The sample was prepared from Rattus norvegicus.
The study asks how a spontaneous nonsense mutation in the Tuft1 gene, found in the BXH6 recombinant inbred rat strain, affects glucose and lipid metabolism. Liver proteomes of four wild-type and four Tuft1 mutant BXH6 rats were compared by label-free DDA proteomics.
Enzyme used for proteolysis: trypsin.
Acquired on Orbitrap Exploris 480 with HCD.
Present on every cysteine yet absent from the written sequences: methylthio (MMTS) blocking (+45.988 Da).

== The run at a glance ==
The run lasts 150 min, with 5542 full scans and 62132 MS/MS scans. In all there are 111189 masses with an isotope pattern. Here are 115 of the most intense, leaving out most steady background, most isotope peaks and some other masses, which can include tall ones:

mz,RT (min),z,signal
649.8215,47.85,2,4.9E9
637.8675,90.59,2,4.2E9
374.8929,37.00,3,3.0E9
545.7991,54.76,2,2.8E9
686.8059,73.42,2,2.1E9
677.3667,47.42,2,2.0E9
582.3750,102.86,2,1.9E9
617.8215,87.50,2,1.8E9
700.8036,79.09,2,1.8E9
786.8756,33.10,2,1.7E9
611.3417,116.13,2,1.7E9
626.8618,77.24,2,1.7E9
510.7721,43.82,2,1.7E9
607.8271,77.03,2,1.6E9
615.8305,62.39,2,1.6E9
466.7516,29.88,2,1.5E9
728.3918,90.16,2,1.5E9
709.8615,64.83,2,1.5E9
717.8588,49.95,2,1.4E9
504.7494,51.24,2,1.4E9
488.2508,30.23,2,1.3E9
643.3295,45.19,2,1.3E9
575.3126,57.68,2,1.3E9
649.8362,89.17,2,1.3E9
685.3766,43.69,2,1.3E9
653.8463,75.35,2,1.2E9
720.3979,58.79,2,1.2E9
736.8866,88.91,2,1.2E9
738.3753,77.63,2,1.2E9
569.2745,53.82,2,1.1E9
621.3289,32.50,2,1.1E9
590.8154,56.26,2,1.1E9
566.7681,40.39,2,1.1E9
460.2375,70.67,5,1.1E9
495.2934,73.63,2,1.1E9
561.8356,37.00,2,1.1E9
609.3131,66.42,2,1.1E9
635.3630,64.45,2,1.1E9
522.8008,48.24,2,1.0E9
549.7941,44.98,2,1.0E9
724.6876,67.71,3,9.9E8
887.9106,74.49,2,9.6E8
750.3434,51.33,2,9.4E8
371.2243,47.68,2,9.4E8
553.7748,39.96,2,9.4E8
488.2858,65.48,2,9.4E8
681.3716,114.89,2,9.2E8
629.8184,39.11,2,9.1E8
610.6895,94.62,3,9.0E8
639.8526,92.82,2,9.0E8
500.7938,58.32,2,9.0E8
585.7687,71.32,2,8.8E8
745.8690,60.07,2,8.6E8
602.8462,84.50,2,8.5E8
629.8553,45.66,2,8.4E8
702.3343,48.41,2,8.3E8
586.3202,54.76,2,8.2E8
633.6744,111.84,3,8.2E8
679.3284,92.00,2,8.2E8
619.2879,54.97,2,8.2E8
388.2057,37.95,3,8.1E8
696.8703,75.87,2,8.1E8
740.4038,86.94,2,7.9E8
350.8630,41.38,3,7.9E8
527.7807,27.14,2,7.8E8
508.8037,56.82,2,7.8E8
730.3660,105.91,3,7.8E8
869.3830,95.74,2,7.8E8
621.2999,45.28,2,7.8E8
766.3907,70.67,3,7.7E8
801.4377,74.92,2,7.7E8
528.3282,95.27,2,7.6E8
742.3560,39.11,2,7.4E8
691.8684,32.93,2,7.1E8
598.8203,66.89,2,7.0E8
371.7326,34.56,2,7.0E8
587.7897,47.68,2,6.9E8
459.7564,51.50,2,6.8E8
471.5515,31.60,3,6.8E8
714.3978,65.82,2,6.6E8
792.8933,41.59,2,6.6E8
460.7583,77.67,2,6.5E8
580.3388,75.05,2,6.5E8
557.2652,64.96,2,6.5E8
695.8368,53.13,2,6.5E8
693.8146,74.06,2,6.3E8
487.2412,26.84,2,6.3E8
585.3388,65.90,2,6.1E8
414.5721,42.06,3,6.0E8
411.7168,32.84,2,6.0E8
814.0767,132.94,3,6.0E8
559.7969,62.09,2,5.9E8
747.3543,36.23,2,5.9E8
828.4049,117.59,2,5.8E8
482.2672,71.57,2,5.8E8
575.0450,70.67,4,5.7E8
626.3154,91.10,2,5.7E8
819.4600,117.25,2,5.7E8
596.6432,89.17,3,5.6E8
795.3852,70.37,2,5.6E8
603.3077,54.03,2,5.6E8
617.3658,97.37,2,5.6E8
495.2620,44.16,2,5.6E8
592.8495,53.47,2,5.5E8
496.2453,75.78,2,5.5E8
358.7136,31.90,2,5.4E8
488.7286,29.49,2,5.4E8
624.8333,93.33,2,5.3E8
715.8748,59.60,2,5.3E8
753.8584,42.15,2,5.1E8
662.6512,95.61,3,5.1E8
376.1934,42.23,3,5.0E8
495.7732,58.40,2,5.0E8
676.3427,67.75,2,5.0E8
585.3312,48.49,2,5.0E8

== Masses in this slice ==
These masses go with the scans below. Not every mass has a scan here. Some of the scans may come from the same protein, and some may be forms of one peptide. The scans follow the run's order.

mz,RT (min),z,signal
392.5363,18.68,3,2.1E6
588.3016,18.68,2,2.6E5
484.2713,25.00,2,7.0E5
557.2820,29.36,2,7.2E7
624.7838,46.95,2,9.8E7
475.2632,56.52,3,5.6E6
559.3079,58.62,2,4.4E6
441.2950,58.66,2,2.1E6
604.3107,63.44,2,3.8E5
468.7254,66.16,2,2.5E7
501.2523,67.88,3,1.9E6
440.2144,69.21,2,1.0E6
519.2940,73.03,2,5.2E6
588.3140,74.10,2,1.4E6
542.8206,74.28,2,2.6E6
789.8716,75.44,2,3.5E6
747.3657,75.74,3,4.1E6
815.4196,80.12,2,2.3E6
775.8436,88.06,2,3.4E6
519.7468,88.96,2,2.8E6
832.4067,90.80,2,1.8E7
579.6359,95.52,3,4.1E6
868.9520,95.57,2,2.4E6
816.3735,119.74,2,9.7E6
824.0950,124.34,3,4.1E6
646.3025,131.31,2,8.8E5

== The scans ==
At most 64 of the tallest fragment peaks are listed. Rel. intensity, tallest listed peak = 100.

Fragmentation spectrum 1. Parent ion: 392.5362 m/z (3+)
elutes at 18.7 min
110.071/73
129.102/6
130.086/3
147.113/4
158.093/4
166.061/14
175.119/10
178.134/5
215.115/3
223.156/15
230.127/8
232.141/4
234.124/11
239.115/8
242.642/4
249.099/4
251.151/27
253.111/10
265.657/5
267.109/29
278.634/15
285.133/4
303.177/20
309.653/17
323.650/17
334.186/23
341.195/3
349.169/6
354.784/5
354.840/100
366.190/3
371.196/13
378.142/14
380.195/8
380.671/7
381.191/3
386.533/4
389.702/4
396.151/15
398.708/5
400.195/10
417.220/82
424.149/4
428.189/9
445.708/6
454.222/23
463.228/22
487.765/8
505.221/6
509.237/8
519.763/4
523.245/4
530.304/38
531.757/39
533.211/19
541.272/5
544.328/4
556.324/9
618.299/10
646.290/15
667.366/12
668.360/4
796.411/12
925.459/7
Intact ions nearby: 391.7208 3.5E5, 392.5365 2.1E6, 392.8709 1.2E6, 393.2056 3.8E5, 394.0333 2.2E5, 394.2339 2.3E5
Leading candidate: LHEEHINAGR
Confidence: 99%
Fragment annotation: 110.071 (Imm-H) | 158.093 (y1-NH3) | 175.119 (y1) | 215.115 (y2-NH3) | 223.156 (a2) | 232.141 (y2) | 239.115 (int(HE-CO)) | 249.099 (int(HE-H2O)) | 251.151 (b2) | 265.657 (y5++) | 267.109 (int(HE)) | 303.177 (y3) | 323.650 (b5++) | 334.186 (y6++) | 354.840 (y9+++) | 378.142 (int(HEE-H2O)) | 380.195 (b3) | 386.533 (parent-H2O+++) | 389.702 (y7-H2O++) | 396.151 (int(HEE)) | 398.708 (y7++) | 400.195 (y4-NH3) | 417.220 (y4) | 454.222 (y8-H2O++) | 463.228 (y8++) | 509.237 (b4) | 523.245 (y9-NH3++) | 530.304 (y5) | 531.757 (y9++) | 533.211 (int(HEEH)) | 618.299 (a5) | 646.290 (b5) | 667.366 (y6) | 796.411 (y7) | 925.459 (y8)

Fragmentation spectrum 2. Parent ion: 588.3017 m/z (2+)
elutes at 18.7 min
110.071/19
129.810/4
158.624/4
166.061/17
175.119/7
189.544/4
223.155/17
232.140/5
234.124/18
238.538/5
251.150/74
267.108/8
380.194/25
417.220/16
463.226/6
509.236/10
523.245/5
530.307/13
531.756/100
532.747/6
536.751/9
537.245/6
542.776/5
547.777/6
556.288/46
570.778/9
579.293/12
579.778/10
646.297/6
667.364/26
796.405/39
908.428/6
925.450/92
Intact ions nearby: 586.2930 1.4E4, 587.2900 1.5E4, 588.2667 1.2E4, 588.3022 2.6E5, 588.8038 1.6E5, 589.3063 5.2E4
The same neutral mass as scan 1, at another charge and at about the same time. Recurring here: that scan's y2, y4, y5, y6, y7, y8, y8++ and y9++.
Leading candidate: LHEEHINAGR
Confidence: 99%
Fragment annotation: 110.071 (Imm-H) | 175.119 (y1) | 223.155 (a2) | 232.140 (y2) | 251.150 (b2) | 267.108 (int(HE)) | 380.194 (b3) | 417.220 (y4) | 463.226 (y8++) | 509.236 (b4) | 523.245 (y9-NH3++) | 530.307 (y5) | 531.756 (y9++) | 579.293 (parent-H2O++) | 646.297 (b5) | 667.364 (y6) | 796.405 (y7) | 908.428 (y8-NH3) | 925.450 (y8)

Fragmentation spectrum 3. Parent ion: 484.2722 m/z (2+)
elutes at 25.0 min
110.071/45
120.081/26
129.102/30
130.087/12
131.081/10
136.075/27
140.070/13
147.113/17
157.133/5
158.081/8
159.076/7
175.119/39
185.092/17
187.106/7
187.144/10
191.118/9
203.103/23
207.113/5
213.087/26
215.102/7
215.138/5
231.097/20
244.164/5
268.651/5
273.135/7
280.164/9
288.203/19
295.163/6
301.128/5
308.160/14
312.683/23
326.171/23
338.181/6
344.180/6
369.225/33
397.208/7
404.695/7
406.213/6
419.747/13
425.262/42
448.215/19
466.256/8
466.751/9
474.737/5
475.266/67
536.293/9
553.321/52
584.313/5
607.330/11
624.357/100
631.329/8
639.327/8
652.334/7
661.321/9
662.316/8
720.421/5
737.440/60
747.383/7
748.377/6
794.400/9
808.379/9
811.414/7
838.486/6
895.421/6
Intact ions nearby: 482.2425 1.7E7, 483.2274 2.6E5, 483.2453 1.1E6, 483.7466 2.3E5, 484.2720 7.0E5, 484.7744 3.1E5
Leading candidate: ETLAQHIR
Confidence: 99%
Fragment annotation: 110.071 (Imm-H) | 175.119 (y1) | 187.144 (int(TL-CO)) | 203.103 (a2) | 213.087 (b2-H2O) | 215.138 (int(TL)) | 231.097 (b2) | 268.651 (y4-NH3++) | 288.203 (y2) | 312.683 (y5++) | 326.171 (b3-H2O) | 344.180 (b3) | 369.225 (y6++) | 419.747 (y7++) | 425.262 (y3) | 475.266 (parent-H2O++) | 536.293 (y4-NH3) | 553.321 (y4) | 607.330 (y5-NH3) | 624.357 (y5) | 720.421 (y6-NH3) | 737.440 (y6) | 838.486 (y7)

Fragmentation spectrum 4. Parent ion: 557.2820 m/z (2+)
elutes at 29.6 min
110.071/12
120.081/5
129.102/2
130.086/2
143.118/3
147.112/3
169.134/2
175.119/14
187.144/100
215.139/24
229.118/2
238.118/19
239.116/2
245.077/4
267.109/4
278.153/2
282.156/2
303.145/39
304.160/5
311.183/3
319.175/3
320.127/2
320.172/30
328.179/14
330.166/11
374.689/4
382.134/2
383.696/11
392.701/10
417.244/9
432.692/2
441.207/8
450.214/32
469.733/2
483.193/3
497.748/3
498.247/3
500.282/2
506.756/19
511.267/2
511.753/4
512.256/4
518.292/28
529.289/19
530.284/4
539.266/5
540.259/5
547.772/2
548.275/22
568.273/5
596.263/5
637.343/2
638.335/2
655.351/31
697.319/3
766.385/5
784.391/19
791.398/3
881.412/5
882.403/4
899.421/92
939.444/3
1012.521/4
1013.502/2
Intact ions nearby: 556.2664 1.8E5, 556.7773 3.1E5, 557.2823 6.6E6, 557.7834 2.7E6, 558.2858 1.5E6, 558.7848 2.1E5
Leading candidate: TLDEHTLER
Confidence: 99%
Fragment annotation: 110.071 (Imm-H) | 175.119 (y1) | 187.144 (a2) | 215.139 (b2) | 229.118 (int(LD)) | 245.077 (int(DE)) | 267.109 (int(EH)) | 304.160 (y2) | 319.175 (y5-H2O++) | 328.179 (y5++) | 330.166 (b3) | 382.134 (int(DEH)) | 383.696 (y6-H2O++) | 392.701 (y6++) | 417.244 (y3) | 441.207 (y7-H2O++) | 450.214 (y7++) | 497.748 (y8-H2O++) | 498.247 (y8-NH3++) | 500.282 (y4-H2O) | 506.756 (y8++) | 518.292 (y4) | 548.275 (parent-H2O++) | 568.273 (a5) | 596.263 (b5) | 637.343 (y5-H2O) | 655.351 (y5) | 697.319 (b6) | 766.385 (y6-H2O) | 784.391 (y6) | 881.412 (y7-H2O) | 882.403 (y7-NH3) | 899.421 (y7) | 939.444 (b8)

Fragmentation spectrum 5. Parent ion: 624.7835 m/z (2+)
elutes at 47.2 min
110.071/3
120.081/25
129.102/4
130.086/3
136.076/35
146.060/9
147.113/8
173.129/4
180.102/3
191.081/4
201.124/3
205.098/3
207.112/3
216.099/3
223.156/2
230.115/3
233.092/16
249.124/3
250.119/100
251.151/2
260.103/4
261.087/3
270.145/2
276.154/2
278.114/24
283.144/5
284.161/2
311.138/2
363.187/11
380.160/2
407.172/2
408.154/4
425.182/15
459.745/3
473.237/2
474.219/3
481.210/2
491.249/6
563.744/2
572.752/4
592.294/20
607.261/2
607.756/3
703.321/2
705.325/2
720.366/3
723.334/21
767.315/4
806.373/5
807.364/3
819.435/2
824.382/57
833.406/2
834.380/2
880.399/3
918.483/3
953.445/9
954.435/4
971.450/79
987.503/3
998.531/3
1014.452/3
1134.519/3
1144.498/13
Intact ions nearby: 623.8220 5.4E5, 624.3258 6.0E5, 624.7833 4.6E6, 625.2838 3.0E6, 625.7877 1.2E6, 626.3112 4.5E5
Leading candidate: NYFTMTQSEK
Confidence: 99%
Fragment annotation: 120.081 (Imm-F) | 129.102 (y1-H2O) | 130.086 (y1-NH3) | 136.076 (Imm-Y) | 147.113 (y1) | 216.099 (int(QS)) | 230.115 (int(TQ)) | 249.124 (int(FT)) | 250.119 (a2) | 260.103 (b2-H2O) | 261.087 (b2-NH3) | 276.154 (y2) | 278.114 (b2) | 283.144 (int(YF-CO)) | 311.138 (int(YF)) | 363.187 (y3) | 407.172 (b3-H2O) | 408.154 (b3-NH3) | 425.182 (b3) | 473.237 (y4-H2O) | 474.219 (y4-NH3) | 481.210 (int(FTMT)) | 491.249 (y4) | 592.294 (y5) | 705.325 (y6-H2O) | 723.334 (y6) | 806.373 (y7-H2O) | 824.382 (y7) | 953.445 (y8-H2O) | 971.450 (y8) | 1134.519 (y9)

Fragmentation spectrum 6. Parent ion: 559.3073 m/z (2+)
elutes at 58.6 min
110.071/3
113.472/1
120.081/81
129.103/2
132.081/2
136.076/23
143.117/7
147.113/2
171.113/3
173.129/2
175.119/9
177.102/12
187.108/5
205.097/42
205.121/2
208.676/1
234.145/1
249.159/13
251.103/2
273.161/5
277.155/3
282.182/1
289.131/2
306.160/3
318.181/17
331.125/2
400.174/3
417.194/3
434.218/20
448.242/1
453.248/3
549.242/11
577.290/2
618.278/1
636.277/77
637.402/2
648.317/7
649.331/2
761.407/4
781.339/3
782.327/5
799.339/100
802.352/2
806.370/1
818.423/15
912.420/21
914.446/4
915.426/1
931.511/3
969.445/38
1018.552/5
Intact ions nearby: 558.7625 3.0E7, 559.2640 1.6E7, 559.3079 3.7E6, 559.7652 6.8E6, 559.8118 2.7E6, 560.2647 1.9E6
Leading candidate: VSLGLAEDVSK
Confidence: 90%
Fragment annotation: 129.103 (y1-H2O) | 147.113 (y1) | 187.108 (b2) | 234.145 (y2) | 282.182 (b3-H2O) | 448.242 (y4) | 577.290 (y5) | 648.317 (y6) | 761.407 (y7) | 818.423 (y8) | 931.511 (y9) | 1018.552 (y10)
Looks chimeric with: FGLYSDQMR (2+), giving 175.119 (y1) | 205.097 (b2) | 306.160 (y2) | 318.181 (b3) | 434.218 (y3) | 549.242 (y4) | 636.277 (y5) | 799.339 (y6) | 912.420 (y7) | 969.445 (y8)

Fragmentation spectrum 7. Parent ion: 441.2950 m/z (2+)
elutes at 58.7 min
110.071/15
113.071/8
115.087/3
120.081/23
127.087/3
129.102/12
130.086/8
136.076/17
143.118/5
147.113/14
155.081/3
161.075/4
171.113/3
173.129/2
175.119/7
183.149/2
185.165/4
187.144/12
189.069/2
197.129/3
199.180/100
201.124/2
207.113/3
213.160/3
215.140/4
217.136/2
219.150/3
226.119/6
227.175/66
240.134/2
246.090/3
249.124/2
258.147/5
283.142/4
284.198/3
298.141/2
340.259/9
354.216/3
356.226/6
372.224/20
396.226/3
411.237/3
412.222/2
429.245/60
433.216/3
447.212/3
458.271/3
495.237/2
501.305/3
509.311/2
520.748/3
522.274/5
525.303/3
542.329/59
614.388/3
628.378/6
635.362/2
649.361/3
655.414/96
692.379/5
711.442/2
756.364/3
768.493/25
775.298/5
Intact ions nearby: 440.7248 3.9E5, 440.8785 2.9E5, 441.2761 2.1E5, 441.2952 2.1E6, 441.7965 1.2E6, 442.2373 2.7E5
Leading candidate: LLIIGPQK
Confidence: 99%
Fragment annotation: 127.087 (int(GP-CO)) | 129.102 (y1-H2O) | 130.086 (y1-NH3) | 143.118 (int(IG-CO)) | 147.113 (y1) | 155.081 (int(GP)) | 171.113 (int(IG)) | 199.180 (a2) | 226.119 (int(PQ)) | 227.175 (b2) | 258.147 (y2-NH3) | 283.142 (int(GPQ)) | 284.198 (int(IIG)) | 340.259 (b3) | 354.216 (y3-H2O) | 372.224 (y3) | 396.226 (int(IGPQ)) | 411.237 (y4-H2O) | 412.222 (y4-NH3) | 429.245 (y4) | 525.303 (y5-NH3) | 542.329 (y5) | 655.414 (y6) | 768.493 (y7)

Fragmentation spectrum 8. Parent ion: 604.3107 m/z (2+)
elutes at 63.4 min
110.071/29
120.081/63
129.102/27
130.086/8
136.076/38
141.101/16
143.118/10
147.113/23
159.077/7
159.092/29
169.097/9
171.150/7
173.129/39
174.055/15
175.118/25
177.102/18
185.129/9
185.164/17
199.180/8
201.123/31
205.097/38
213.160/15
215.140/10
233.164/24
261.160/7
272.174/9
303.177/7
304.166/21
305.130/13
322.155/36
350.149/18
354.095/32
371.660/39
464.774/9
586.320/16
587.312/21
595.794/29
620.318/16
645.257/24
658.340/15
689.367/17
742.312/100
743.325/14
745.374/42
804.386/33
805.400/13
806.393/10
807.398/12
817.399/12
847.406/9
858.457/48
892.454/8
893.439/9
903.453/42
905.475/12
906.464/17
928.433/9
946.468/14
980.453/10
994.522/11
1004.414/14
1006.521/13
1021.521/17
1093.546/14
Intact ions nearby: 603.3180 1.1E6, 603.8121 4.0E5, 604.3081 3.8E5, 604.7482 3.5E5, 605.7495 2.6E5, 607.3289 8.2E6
Leading candidate: WYLSAFHAGR
Confidence: 90%
Fragment annotation: 110.071 (Imm-H) | 120.081 (Imm-F) | 136.076 (Imm-Y) | 159.092 (Imm-W) | 175.118 (y1) | 303.177 (y3) | 322.155 (a2) | 350.149 (b2) | 595.794 (parent-NH3++) | 658.340 (y6) | 745.374 (y7) | 858.457 (y8) | 1021.521 (y9)

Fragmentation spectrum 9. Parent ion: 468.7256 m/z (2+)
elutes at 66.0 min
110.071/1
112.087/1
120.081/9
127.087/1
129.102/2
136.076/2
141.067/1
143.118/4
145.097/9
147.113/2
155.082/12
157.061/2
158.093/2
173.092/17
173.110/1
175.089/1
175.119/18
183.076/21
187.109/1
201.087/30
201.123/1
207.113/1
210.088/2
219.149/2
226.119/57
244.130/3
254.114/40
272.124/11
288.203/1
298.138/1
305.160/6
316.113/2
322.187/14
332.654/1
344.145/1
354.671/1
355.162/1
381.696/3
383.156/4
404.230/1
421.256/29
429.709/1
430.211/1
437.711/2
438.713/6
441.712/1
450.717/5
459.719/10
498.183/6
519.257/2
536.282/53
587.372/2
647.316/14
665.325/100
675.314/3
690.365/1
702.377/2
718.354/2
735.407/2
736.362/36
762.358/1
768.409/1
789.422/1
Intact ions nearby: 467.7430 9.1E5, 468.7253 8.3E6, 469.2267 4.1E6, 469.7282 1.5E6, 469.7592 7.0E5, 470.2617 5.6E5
Leading candidate: [+42.0106]-GTAEDVFR
Confidence: 99%
Fragment annotation: 112.087 (Imm-R-NH3) | 120.081 (Imm-F) | 158.093 (y1-NH3) | 173.092 (a2) | 175.119 (y1) | 183.076 (b2-H2O) | 201.087 (b2) | 244.130 (a3) | 254.114 (b3-H2O) | 272.124 (b3) | 305.160 (y2-NH3) | 316.113 (int(AED)) | 322.187 (y2) | 344.145 (int(EDV)) | 383.156 (b4-H2O) | 404.230 (y3-NH3) | 421.256 (y3) | 459.719 (parent-H2O++) | 498.183 (b5-H2O) | 519.257 (y4-NH3) | 536.282 (y4) | 647.316 (y5-H2O) | 665.325 (y5) | 718.354 (y6-H2O) | 736.362 (y6)

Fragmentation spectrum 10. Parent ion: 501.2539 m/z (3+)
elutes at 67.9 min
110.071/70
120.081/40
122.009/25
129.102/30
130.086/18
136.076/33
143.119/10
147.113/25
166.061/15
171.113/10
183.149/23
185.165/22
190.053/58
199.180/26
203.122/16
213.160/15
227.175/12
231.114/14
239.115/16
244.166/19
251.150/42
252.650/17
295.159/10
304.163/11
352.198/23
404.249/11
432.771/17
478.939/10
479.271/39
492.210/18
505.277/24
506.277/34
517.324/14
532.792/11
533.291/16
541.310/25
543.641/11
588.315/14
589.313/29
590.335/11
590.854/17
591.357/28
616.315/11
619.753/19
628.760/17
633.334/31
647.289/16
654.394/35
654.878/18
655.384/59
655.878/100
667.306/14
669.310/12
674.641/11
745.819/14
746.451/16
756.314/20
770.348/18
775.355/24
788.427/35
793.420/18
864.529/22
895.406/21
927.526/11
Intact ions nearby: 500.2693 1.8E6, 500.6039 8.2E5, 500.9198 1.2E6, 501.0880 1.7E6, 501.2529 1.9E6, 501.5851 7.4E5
Leading candidate: HTGPITCLQFNPK
Confidence: 90%
Fragment annotation: 110.071 (Imm-H) | 120.081 (Imm-F) | 129.102 (y1-H2O) | 130.086 (y1-NH3) | 147.113 (y1) | 239.115 (b2) | 244.166 (y2) | 295.159 (b6-H2O++) | 304.163 (b6++) | 505.277 (y4) | 506.277 (b5) | 589.313 (b6-H2O) | 616.315 (y5-NH3) | 633.334 (y5) | 669.310 (b12-H2O++) | 756.314 (b7) | 895.406 (y7)

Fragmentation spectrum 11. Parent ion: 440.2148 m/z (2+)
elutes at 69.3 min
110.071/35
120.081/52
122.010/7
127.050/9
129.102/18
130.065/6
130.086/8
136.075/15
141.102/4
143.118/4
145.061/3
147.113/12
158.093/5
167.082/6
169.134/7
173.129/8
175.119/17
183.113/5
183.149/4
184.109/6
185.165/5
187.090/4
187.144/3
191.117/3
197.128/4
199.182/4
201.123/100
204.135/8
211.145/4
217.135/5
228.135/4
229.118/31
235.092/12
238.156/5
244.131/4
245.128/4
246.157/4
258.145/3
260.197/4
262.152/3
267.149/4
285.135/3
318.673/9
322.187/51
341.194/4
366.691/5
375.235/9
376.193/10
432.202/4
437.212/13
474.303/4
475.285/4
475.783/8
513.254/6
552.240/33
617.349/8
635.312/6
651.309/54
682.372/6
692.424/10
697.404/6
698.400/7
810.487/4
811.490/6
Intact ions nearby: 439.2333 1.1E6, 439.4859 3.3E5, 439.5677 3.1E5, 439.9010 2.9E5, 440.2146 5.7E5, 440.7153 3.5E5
Leading candidate: DLVDDFR
Confidence: 85%
Fragment annotation: 120.081 (Imm-F) | 158.093 (y1-NH3) | 175.119 (y1) | 201.123 (a2) | 229.118 (b2) | 322.187 (y2) | 437.212 (y3) | 552.240 (y4) | 651.309 (y5)

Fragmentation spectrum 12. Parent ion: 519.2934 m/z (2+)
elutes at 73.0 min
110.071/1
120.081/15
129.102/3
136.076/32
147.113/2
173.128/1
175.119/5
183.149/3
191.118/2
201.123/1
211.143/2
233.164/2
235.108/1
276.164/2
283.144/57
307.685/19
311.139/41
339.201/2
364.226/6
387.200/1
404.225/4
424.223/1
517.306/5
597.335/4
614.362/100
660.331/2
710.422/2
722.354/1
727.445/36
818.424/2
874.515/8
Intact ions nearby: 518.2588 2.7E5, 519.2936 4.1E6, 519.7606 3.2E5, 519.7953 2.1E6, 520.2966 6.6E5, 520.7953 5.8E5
Leading candidate: YFLPIQTR
Confidence: 99%
Fragment annotation: 120.081 (Imm-F) | 136.076 (Imm-Y) | 175.119 (y1) | 183.149 (int(LP-CO)) | 211.143 (int(LP)) | 276.164 (y2) | 283.144 (a2) | 307.685 (y5++) | 311.139 (b2) | 339.201 (int(PIQ)) | 364.226 (y6++) | 387.200 (y3-NH3) | 404.225 (y3) | 424.223 (b3) | 517.306 (y4) | 597.335 (y5-NH3) | 614.362 (y5) | 710.422 (y6-NH3) | 727.445 (y6) | 874.515 (y7)

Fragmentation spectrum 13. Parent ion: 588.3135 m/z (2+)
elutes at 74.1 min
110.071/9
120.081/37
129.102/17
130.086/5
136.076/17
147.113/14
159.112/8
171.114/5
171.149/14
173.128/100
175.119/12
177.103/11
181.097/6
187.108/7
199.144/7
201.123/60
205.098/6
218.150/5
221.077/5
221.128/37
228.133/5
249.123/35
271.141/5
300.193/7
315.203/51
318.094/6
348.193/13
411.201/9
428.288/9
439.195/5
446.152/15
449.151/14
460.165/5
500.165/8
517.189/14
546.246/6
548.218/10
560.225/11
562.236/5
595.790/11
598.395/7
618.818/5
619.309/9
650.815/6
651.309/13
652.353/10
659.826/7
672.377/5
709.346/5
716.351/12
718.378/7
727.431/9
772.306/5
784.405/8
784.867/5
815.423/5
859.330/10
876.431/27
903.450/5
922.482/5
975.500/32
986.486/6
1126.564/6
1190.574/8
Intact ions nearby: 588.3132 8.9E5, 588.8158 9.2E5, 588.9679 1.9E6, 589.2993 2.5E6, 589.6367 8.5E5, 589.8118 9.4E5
Leading candidate: TVVCEAVIPAK
Confidence: 99%
Fragment annotation: 129.102 (y1-H2O) | 130.086 (y1-NH3) | 147.113 (y1) | 173.128 (a2) | 201.123 (b2) | 218.150 (y2) | 300.193 (b3) | 315.203 (y3) | 428.288 (y4) | 449.151 (int(VCEA)) | 560.225 (b5-H2O) | 598.395 (y6) | 727.431 (y7) | 876.431 (y8) | 975.500 (y9)

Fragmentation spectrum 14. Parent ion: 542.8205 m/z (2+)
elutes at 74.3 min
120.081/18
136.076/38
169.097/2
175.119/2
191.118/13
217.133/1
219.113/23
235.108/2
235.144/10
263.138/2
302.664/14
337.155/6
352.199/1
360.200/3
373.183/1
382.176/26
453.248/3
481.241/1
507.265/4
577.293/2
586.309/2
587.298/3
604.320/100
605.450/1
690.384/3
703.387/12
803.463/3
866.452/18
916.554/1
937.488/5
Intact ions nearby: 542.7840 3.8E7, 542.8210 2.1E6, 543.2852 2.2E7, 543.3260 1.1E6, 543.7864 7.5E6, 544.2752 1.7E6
Leading candidate: APILLSSLDR
Confidence: 90%
Fragment annotation: 169.097 (b2) | 175.119 (y1) | 577.293 (y5) | 690.384 (y6) | 803.463 (y7) | 916.554 (y8)

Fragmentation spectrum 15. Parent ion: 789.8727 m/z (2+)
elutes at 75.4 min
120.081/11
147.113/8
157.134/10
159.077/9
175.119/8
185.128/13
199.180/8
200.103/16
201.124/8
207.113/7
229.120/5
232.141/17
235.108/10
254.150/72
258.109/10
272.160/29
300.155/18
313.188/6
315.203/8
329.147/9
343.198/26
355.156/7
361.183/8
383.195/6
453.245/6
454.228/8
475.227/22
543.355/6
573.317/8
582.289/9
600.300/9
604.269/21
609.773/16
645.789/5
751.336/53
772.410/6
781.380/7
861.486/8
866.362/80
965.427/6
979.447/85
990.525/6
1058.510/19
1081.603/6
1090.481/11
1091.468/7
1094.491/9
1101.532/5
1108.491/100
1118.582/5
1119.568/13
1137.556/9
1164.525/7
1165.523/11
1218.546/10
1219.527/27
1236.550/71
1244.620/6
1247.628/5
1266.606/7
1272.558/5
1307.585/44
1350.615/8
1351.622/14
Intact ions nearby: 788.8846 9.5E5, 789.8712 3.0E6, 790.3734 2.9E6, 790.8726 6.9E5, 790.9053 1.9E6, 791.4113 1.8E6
Leading candidate: GTLAQELDFENEGR
Confidence: 99%
Fragment annotation: 120.081 (Imm-F) | 157.134 (int(LA-CO)) | 159.077 (b2) | 175.119 (y1) | 185.128 (int(LA)) | 200.103 (int(AQ)) | 201.124 (int(LD-CO)) | 229.120 (int(LD)) | 232.141 (y2) | 254.150 (b3-H2O) | 258.109 (int(QE)) | 272.160 (b3) | 313.188 (int(LAQ)) | 315.203 (a4) | 329.147 (int(AQE)) | 343.198 (b4) | 361.183 (y3) | 453.245 (b5-H2O) | 454.228 (b5-NH3) | 475.227 (y4) | 582.289 (b6-H2O) | 600.300 (b6) | 604.269 (y5) | 609.773 (y10-H2O++) | 645.789 (y11-NH3++) | 751.336 (y6) | 866.362 (y7) | 979.447 (y8) | 1090.481 (y9-H2O) | 1091.468 (y9-NH3) | 1108.491 (y9) | 1219.527 (y10-NH3) | 1236.550 (y10) | 1307.585 (y11)

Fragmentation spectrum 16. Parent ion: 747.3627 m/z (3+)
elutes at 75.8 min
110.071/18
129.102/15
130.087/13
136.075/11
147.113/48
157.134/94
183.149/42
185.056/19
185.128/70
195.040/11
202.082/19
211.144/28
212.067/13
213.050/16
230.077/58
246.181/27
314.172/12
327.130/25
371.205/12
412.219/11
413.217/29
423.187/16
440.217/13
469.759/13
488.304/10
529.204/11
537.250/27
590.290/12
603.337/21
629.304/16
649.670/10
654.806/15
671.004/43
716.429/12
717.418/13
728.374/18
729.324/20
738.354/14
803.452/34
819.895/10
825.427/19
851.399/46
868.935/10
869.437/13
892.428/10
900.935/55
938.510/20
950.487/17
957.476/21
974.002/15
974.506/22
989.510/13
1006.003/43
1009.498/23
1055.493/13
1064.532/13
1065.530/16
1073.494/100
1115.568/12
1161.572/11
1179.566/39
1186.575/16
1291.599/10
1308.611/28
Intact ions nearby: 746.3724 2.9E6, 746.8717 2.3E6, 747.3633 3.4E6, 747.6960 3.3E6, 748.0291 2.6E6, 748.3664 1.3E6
Leading candidate: DNPLVNYTHLPTEIM[+15.9949]DHSK
Confidence: 90%
Fragment annotation: 110.071 (Imm-H) | 129.102 (y1-H2O) | 130.087 (y1-NH3) | 136.075 (Imm-Y) | 147.113 (y1) | 183.149 (int(PL-CO)) | 202.082 (a2) | 211.144 (int(PL)) | 212.067 (b2-H2O) | 213.050 (b2-NH3) | 230.077 (b2) | 327.130 (b3) | 371.205 (y3) | 412.219 (a4) | 423.187 (b4-NH3) | 440.217 (b4) | 537.250 (y9++) | 671.004 (y17+++) | 729.324 (y6-NH3) | 851.399 (y14++) | 868.935 (y15-CH4SO++) | 869.437 (y15-CH4SO++ isotope) | 892.428 (y15-NH3++) | 900.935 (y15++) | 957.476 (y16++) | 974.002 (y17-CH4SO++) | 974.506 (y17-CH4SO++ isotope) | 1006.003 (y17++) | 1009.498 (y9-CH4SO) | 1055.493 (y9-H2O) | 1073.494 (y9) | 1186.575 (y10)
Looks chimeric with: ALENNM[+15.9949]SLDEIVK (2+), giving 185.128 (b2) | 246.181 (y2) | 314.172 (b3) | 603.337 (y5) | 803.452 (y7) | 950.487 (y8) | 1064.532 (y9)

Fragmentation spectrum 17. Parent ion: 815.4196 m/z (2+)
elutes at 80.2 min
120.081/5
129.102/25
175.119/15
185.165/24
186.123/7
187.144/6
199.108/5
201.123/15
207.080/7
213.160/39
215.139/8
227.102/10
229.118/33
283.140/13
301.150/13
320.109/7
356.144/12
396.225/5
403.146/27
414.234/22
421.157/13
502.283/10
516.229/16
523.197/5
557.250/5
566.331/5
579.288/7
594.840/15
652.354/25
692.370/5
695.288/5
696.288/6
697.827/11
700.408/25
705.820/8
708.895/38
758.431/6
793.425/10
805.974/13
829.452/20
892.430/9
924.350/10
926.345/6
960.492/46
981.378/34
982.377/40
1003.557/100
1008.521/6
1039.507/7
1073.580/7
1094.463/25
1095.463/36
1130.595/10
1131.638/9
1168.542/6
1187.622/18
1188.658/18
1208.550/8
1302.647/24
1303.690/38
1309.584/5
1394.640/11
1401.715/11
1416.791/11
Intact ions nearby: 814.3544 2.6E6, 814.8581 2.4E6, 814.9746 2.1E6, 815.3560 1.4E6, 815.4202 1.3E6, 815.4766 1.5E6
Leading candidate: VEVDGGIMEGGGQILR
Confidence: 99%
Fragment annotation: 175.119 (y1) | 201.123 (a2) | 229.118 (b2) | 557.250 (b6) | 700.408 (y7) | 829.452 (y8) | 960.492 (y9) | 1073.580 (y10) | 1130.595 (y11) | 1187.622 (y12) | 1302.647 (y13) | 1401.715 (y14)

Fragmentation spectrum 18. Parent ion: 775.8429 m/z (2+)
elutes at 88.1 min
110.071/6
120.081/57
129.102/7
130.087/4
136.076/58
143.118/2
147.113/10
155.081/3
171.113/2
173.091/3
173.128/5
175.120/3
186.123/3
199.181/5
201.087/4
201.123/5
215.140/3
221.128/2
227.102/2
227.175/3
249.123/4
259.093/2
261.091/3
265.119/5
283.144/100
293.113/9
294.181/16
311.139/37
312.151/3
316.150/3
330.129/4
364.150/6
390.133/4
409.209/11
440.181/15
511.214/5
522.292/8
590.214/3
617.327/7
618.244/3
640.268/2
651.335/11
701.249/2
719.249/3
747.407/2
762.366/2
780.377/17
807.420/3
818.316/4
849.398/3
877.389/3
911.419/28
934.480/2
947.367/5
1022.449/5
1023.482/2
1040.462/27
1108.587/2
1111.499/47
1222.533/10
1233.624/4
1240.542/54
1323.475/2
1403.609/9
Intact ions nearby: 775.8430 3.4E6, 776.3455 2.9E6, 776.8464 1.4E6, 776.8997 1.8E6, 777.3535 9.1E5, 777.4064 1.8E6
Leading candidate: FYEAEMEELDFK
Confidence: 99%
Fragment annotation: 120.081 (Imm-F) | 129.102 (y1-H2O) | 130.087 (y1-NH3) | 136.076 (Imm-Y) | 147.113 (y1) | 173.091 (int(EA-CO)) | 201.087 (int(EA)) | 259.093 (int(EE)) | 261.091 (int(EM)) | 265.119 (int(YE-CO)) | 283.144 (a2) | 293.113 (int(YE)) | 294.181 (y2) | 311.139 (b2) | 330.129 (int(EAE)) | 364.150 (int(YEA)) | 390.133 (int(EME)) | 409.209 (y3) | 440.181 (b3) | 511.214 (b4) | 522.292 (y4) | 640.268 (b5) | 651.335 (y5) | 762.366 (y6-H2O) | 780.377 (y6) | 911.419 (y7) | 1022.449 (y8-H2O) | 1040.462 (y8) | 1111.499 (y9) | 1222.533 (y10-H2O) | 1240.542 (y10) | 1403.609 (y11)

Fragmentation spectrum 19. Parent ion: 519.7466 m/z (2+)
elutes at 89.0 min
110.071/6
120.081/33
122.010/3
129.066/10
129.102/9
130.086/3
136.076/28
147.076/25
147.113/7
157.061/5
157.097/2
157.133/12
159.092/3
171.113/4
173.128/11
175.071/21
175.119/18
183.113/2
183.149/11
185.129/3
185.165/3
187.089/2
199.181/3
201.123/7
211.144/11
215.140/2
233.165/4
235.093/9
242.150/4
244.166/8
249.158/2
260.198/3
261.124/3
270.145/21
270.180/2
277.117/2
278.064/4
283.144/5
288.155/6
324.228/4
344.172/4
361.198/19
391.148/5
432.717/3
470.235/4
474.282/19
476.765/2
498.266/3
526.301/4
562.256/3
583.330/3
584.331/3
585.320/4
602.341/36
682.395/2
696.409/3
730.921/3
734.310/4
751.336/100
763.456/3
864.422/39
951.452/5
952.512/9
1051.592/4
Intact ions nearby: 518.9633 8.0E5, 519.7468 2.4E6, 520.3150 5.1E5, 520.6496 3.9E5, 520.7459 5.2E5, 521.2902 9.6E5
Leading candidate: SSLCQLWR
Confidence: 99%
Fragment annotation: 147.076 (a2) | 157.061 (b2-H2O) | 159.092 (Imm-W) | 173.128 (int(SL-CO)) | 175.071 (b2) | 175.119 (y1) | 183.113 (int(SL-H2O)) | 201.123 (int(SL)) | 242.150 (int(QL)) | 270.145 (b3-H2O) | 278.064 (int(CQ)) | 288.155 (b3) | 344.172 (y2-NH3) | 361.198 (y2) | 391.148 (int(LCQ)) | 432.717 (y6++) | 474.282 (y3) | 584.331 (y4-H2O) | 585.320 (y4-NH3) | 602.341 (y4) | 734.310 (y5-NH3) | 751.336 (y5) | 864.422 (y6) | 951.452 (y7)

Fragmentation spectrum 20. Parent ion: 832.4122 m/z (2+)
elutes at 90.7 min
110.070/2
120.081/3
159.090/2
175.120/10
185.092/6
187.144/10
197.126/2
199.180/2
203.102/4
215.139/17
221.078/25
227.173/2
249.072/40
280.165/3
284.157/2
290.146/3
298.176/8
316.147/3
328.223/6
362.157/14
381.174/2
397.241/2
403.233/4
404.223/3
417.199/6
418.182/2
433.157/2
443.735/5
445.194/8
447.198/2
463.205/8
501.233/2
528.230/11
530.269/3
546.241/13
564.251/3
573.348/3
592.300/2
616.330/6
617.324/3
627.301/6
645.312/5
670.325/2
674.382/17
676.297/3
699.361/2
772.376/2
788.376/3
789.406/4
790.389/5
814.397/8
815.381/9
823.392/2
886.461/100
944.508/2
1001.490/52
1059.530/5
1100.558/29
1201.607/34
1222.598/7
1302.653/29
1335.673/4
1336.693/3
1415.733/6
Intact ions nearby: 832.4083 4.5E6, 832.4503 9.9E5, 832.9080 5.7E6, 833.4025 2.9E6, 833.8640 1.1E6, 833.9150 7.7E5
Leading candidate: CVLTTVDPDTGIIDR
Confidence: 98%
Fragment annotation: 175.120 (y1) | 185.092 (int(TT-H2O)) | 187.144 (int(LT-CO)) | 197.126 (int(LT-H2O)) | 203.102 (int(TT)) | 215.139 (int(LT)) | 221.078 (a2) | 249.072 (b2) | 290.146 (y2) | 362.157 (b3) | 403.233 (y3) | 417.199 (int(TTVD)) | 443.735 (y8++) | 445.194 (b4-H2O) | 463.205 (b4) | 546.241 (b5-H2O) | 564.251 (b5) | 592.300 (y11-H2O++) | 645.312 (b6-H2O) | 674.382 (y6) | 699.361 (y13-H2O++) | 772.376 (y7-NH3) | 789.406 (y7) | 823.392 (parent-H2O++) | 886.461 (y8) | 1001.490 (y9) | 1100.558 (y10) | 1201.607 (y11) | 1302.653 (y12) | 1415.733 (y13)

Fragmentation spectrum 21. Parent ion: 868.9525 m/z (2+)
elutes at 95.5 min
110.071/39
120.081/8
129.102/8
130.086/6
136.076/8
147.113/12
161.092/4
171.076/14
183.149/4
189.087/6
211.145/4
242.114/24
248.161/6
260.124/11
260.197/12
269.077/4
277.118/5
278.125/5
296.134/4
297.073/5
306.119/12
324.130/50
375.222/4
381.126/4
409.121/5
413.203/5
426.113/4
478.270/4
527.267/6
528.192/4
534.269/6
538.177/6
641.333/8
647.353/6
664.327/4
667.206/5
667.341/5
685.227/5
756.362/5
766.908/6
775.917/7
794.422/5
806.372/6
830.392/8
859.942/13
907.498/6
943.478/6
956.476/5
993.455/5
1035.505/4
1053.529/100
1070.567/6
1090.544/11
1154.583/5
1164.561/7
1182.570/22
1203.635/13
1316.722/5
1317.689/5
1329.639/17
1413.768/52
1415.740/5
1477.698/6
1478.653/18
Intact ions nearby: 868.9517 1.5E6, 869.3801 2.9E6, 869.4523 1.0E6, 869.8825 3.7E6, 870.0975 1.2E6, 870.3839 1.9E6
Leading candidate: EGHPILFLYYEDLK
Confidence: 98%
Fragment annotation: 110.071 (Imm-H) | 120.081 (Imm-F) | 129.102 (y1-H2O) | 130.086 (y1-NH3) | 136.076 (Imm-Y) | 147.113 (y1) | 183.149 (int(PI-CO)) | 211.145 (int(PI)) | 260.197 (y2) | 296.134 (a3) | 306.119 (b3-H2O) | 324.130 (b3) | 375.222 (y3) | 534.269 (b5) | 647.353 (b6) | 766.908 (y12-H2O++) | 775.917 (y12++) | 794.422 (b7) | 830.392 (y6) | 859.942 (parent-H2O++) | 907.498 (b8) | 943.478 (y7) | 1070.567 (b9) | 1090.544 (y8) | 1203.635 (y9) | 1316.722 (y10) | 1413.768 (y11) | 1477.698 (b12)

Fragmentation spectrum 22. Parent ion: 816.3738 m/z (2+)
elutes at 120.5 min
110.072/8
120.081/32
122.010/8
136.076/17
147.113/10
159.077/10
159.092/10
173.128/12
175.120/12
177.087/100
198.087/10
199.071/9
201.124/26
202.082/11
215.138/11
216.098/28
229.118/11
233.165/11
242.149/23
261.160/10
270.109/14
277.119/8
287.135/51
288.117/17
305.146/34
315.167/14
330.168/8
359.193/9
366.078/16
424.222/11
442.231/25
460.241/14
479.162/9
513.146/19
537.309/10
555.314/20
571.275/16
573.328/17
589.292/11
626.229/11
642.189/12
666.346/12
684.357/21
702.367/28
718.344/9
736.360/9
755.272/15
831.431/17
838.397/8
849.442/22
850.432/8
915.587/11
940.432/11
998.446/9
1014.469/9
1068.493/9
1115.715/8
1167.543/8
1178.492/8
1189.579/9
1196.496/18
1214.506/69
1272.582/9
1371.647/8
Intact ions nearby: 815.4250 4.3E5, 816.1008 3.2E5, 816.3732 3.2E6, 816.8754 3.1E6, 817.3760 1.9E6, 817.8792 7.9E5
Leading candidate: LSGTTLEFCTDIQSA
Confidence: 99%
Fragment annotation: 120.081 (Imm-F) | 159.077 (y2-H2O) | 173.128 (a2) | 177.087 (y2) | 198.087 (int(QS-H2O)) | 201.124 (b2) | 215.138 (int(TL)) | 216.098 (int(QS)) | 229.118 (int(DI)) | 242.149 (int(IQ)) | 277.119 (int(EF)) | 287.135 (y3-H2O) | 288.117 (y3-NH3) | 305.146 (y3) | 330.168 (int(TDI)) | 359.193 (b4) | 366.078 (int(CTD)) | 442.231 (b5-H2O) | 460.241 (b5) | 479.162 (int(CTDI)) | 513.146 (int(FCTD)) | 555.314 (b6-H2O) | 573.328 (b6) | 684.357 (b7-H2O) | 702.367 (b7) | 831.431 (b8-H2O) | 849.442 (b8) | 1196.496 (b11-H2O) | 1214.506 (b11)

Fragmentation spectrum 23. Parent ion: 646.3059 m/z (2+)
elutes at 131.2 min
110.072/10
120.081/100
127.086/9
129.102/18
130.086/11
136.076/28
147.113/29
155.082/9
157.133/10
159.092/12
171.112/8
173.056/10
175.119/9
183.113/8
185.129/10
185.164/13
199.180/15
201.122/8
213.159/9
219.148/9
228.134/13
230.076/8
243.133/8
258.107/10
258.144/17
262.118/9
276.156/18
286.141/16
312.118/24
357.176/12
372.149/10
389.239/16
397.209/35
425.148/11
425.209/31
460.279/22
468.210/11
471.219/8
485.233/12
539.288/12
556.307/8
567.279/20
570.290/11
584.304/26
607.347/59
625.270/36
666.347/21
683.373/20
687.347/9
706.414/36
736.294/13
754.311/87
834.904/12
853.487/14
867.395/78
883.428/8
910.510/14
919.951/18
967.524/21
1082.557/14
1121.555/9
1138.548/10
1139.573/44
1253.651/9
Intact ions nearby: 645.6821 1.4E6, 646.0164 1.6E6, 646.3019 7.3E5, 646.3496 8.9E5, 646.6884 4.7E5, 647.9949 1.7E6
Leading candidate: [-17.0265]-QEALIESLCEK
Confidence: 90%
Fragment annotation: 129.102 (y1-H2O) | 130.086 (y1-NH3) | 147.113 (y1) | 258.144 (y2-H2O) | 276.156 (y2) | 312.118 (b3) | 425.148 (y3) | 625.270 (y5) | 736.294 (y6-H2O) | 754.311 (y6) | 867.395 (y7)

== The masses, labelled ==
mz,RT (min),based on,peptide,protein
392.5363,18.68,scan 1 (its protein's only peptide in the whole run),LHEEHINAGR,Stx17 (rests on one peptide)
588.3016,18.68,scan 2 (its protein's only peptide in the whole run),LHEEHINAGR,Stx17 (rests on one peptide)
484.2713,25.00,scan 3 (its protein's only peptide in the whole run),ETLAQHIR,Ggt5 (rests on one peptide)
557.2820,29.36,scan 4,TLDEHTLER,Sult1b1
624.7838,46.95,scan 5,NYFTMTQSEK,Sult1b1
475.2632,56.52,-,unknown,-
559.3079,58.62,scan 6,VSLGLAEDVSK,Hmgcr
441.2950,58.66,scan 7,LLIIGPQK,Ndst1
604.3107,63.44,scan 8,WYLSAFHAGR,Osbpl9
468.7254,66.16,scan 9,[+42.0106]-GTAEDVFR,Sult1b1
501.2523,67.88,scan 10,HTGPITCLQFNPK,Wdr82
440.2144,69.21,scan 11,DLVDDFR,Rint1
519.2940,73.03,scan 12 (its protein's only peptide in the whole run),YFLPIQTR,Them7 (rests on one peptide)
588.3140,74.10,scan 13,TVVCEAVIPAK,Hmgcr
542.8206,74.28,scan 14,APILLSSLDR,Ptgfrn
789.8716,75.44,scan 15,GTLAQELDFENEGR,Adck5
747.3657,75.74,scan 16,DNPLVNYTHLPTEIM[+15.9949]DHSK,Sult1b1
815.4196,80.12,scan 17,VEVDGGIMEGGGQILR,Rtca
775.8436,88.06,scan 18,FYEAEMEELDFK,Serpinb6a
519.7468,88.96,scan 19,SSLCQLWR,Adck5
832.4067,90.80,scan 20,CVLTTVDPDTGIIDR,Mtarc2
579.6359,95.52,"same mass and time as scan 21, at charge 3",EGHPILFLYYEDLK,Sult1b1
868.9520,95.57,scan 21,EGHPILFLYYEDLK,Sult1b1
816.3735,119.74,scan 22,LSGTTLEFCTDIQSA,Sult1b1
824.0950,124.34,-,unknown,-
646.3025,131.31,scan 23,[-17.0265]-QEALIESLCEK,Eif3m

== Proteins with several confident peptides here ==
- Scans 4, 5, 9, 16, 21 and 22: 6 peptides of Sulfotransferase 1B1 (Sult1b1, P52847). These scans cover residues 2-9, 185-198, 215-223, 235-253, 267-276 and 285-299 of its 299 residues.
- Scans 6 and 13: 2 peptides of 3-hydroxy-3-methylglutaryl-coenzyme A reductase (Hmgcr, P51639). These scans cover residues 289-299 and 704-714 of its 887 residues.
- Scans 15 and 19: 2 peptides of AarF domain containing kinase 5 (Adck5, G3V9I7). These scans cover residues 337-350 and 462-469 of its 649 residues.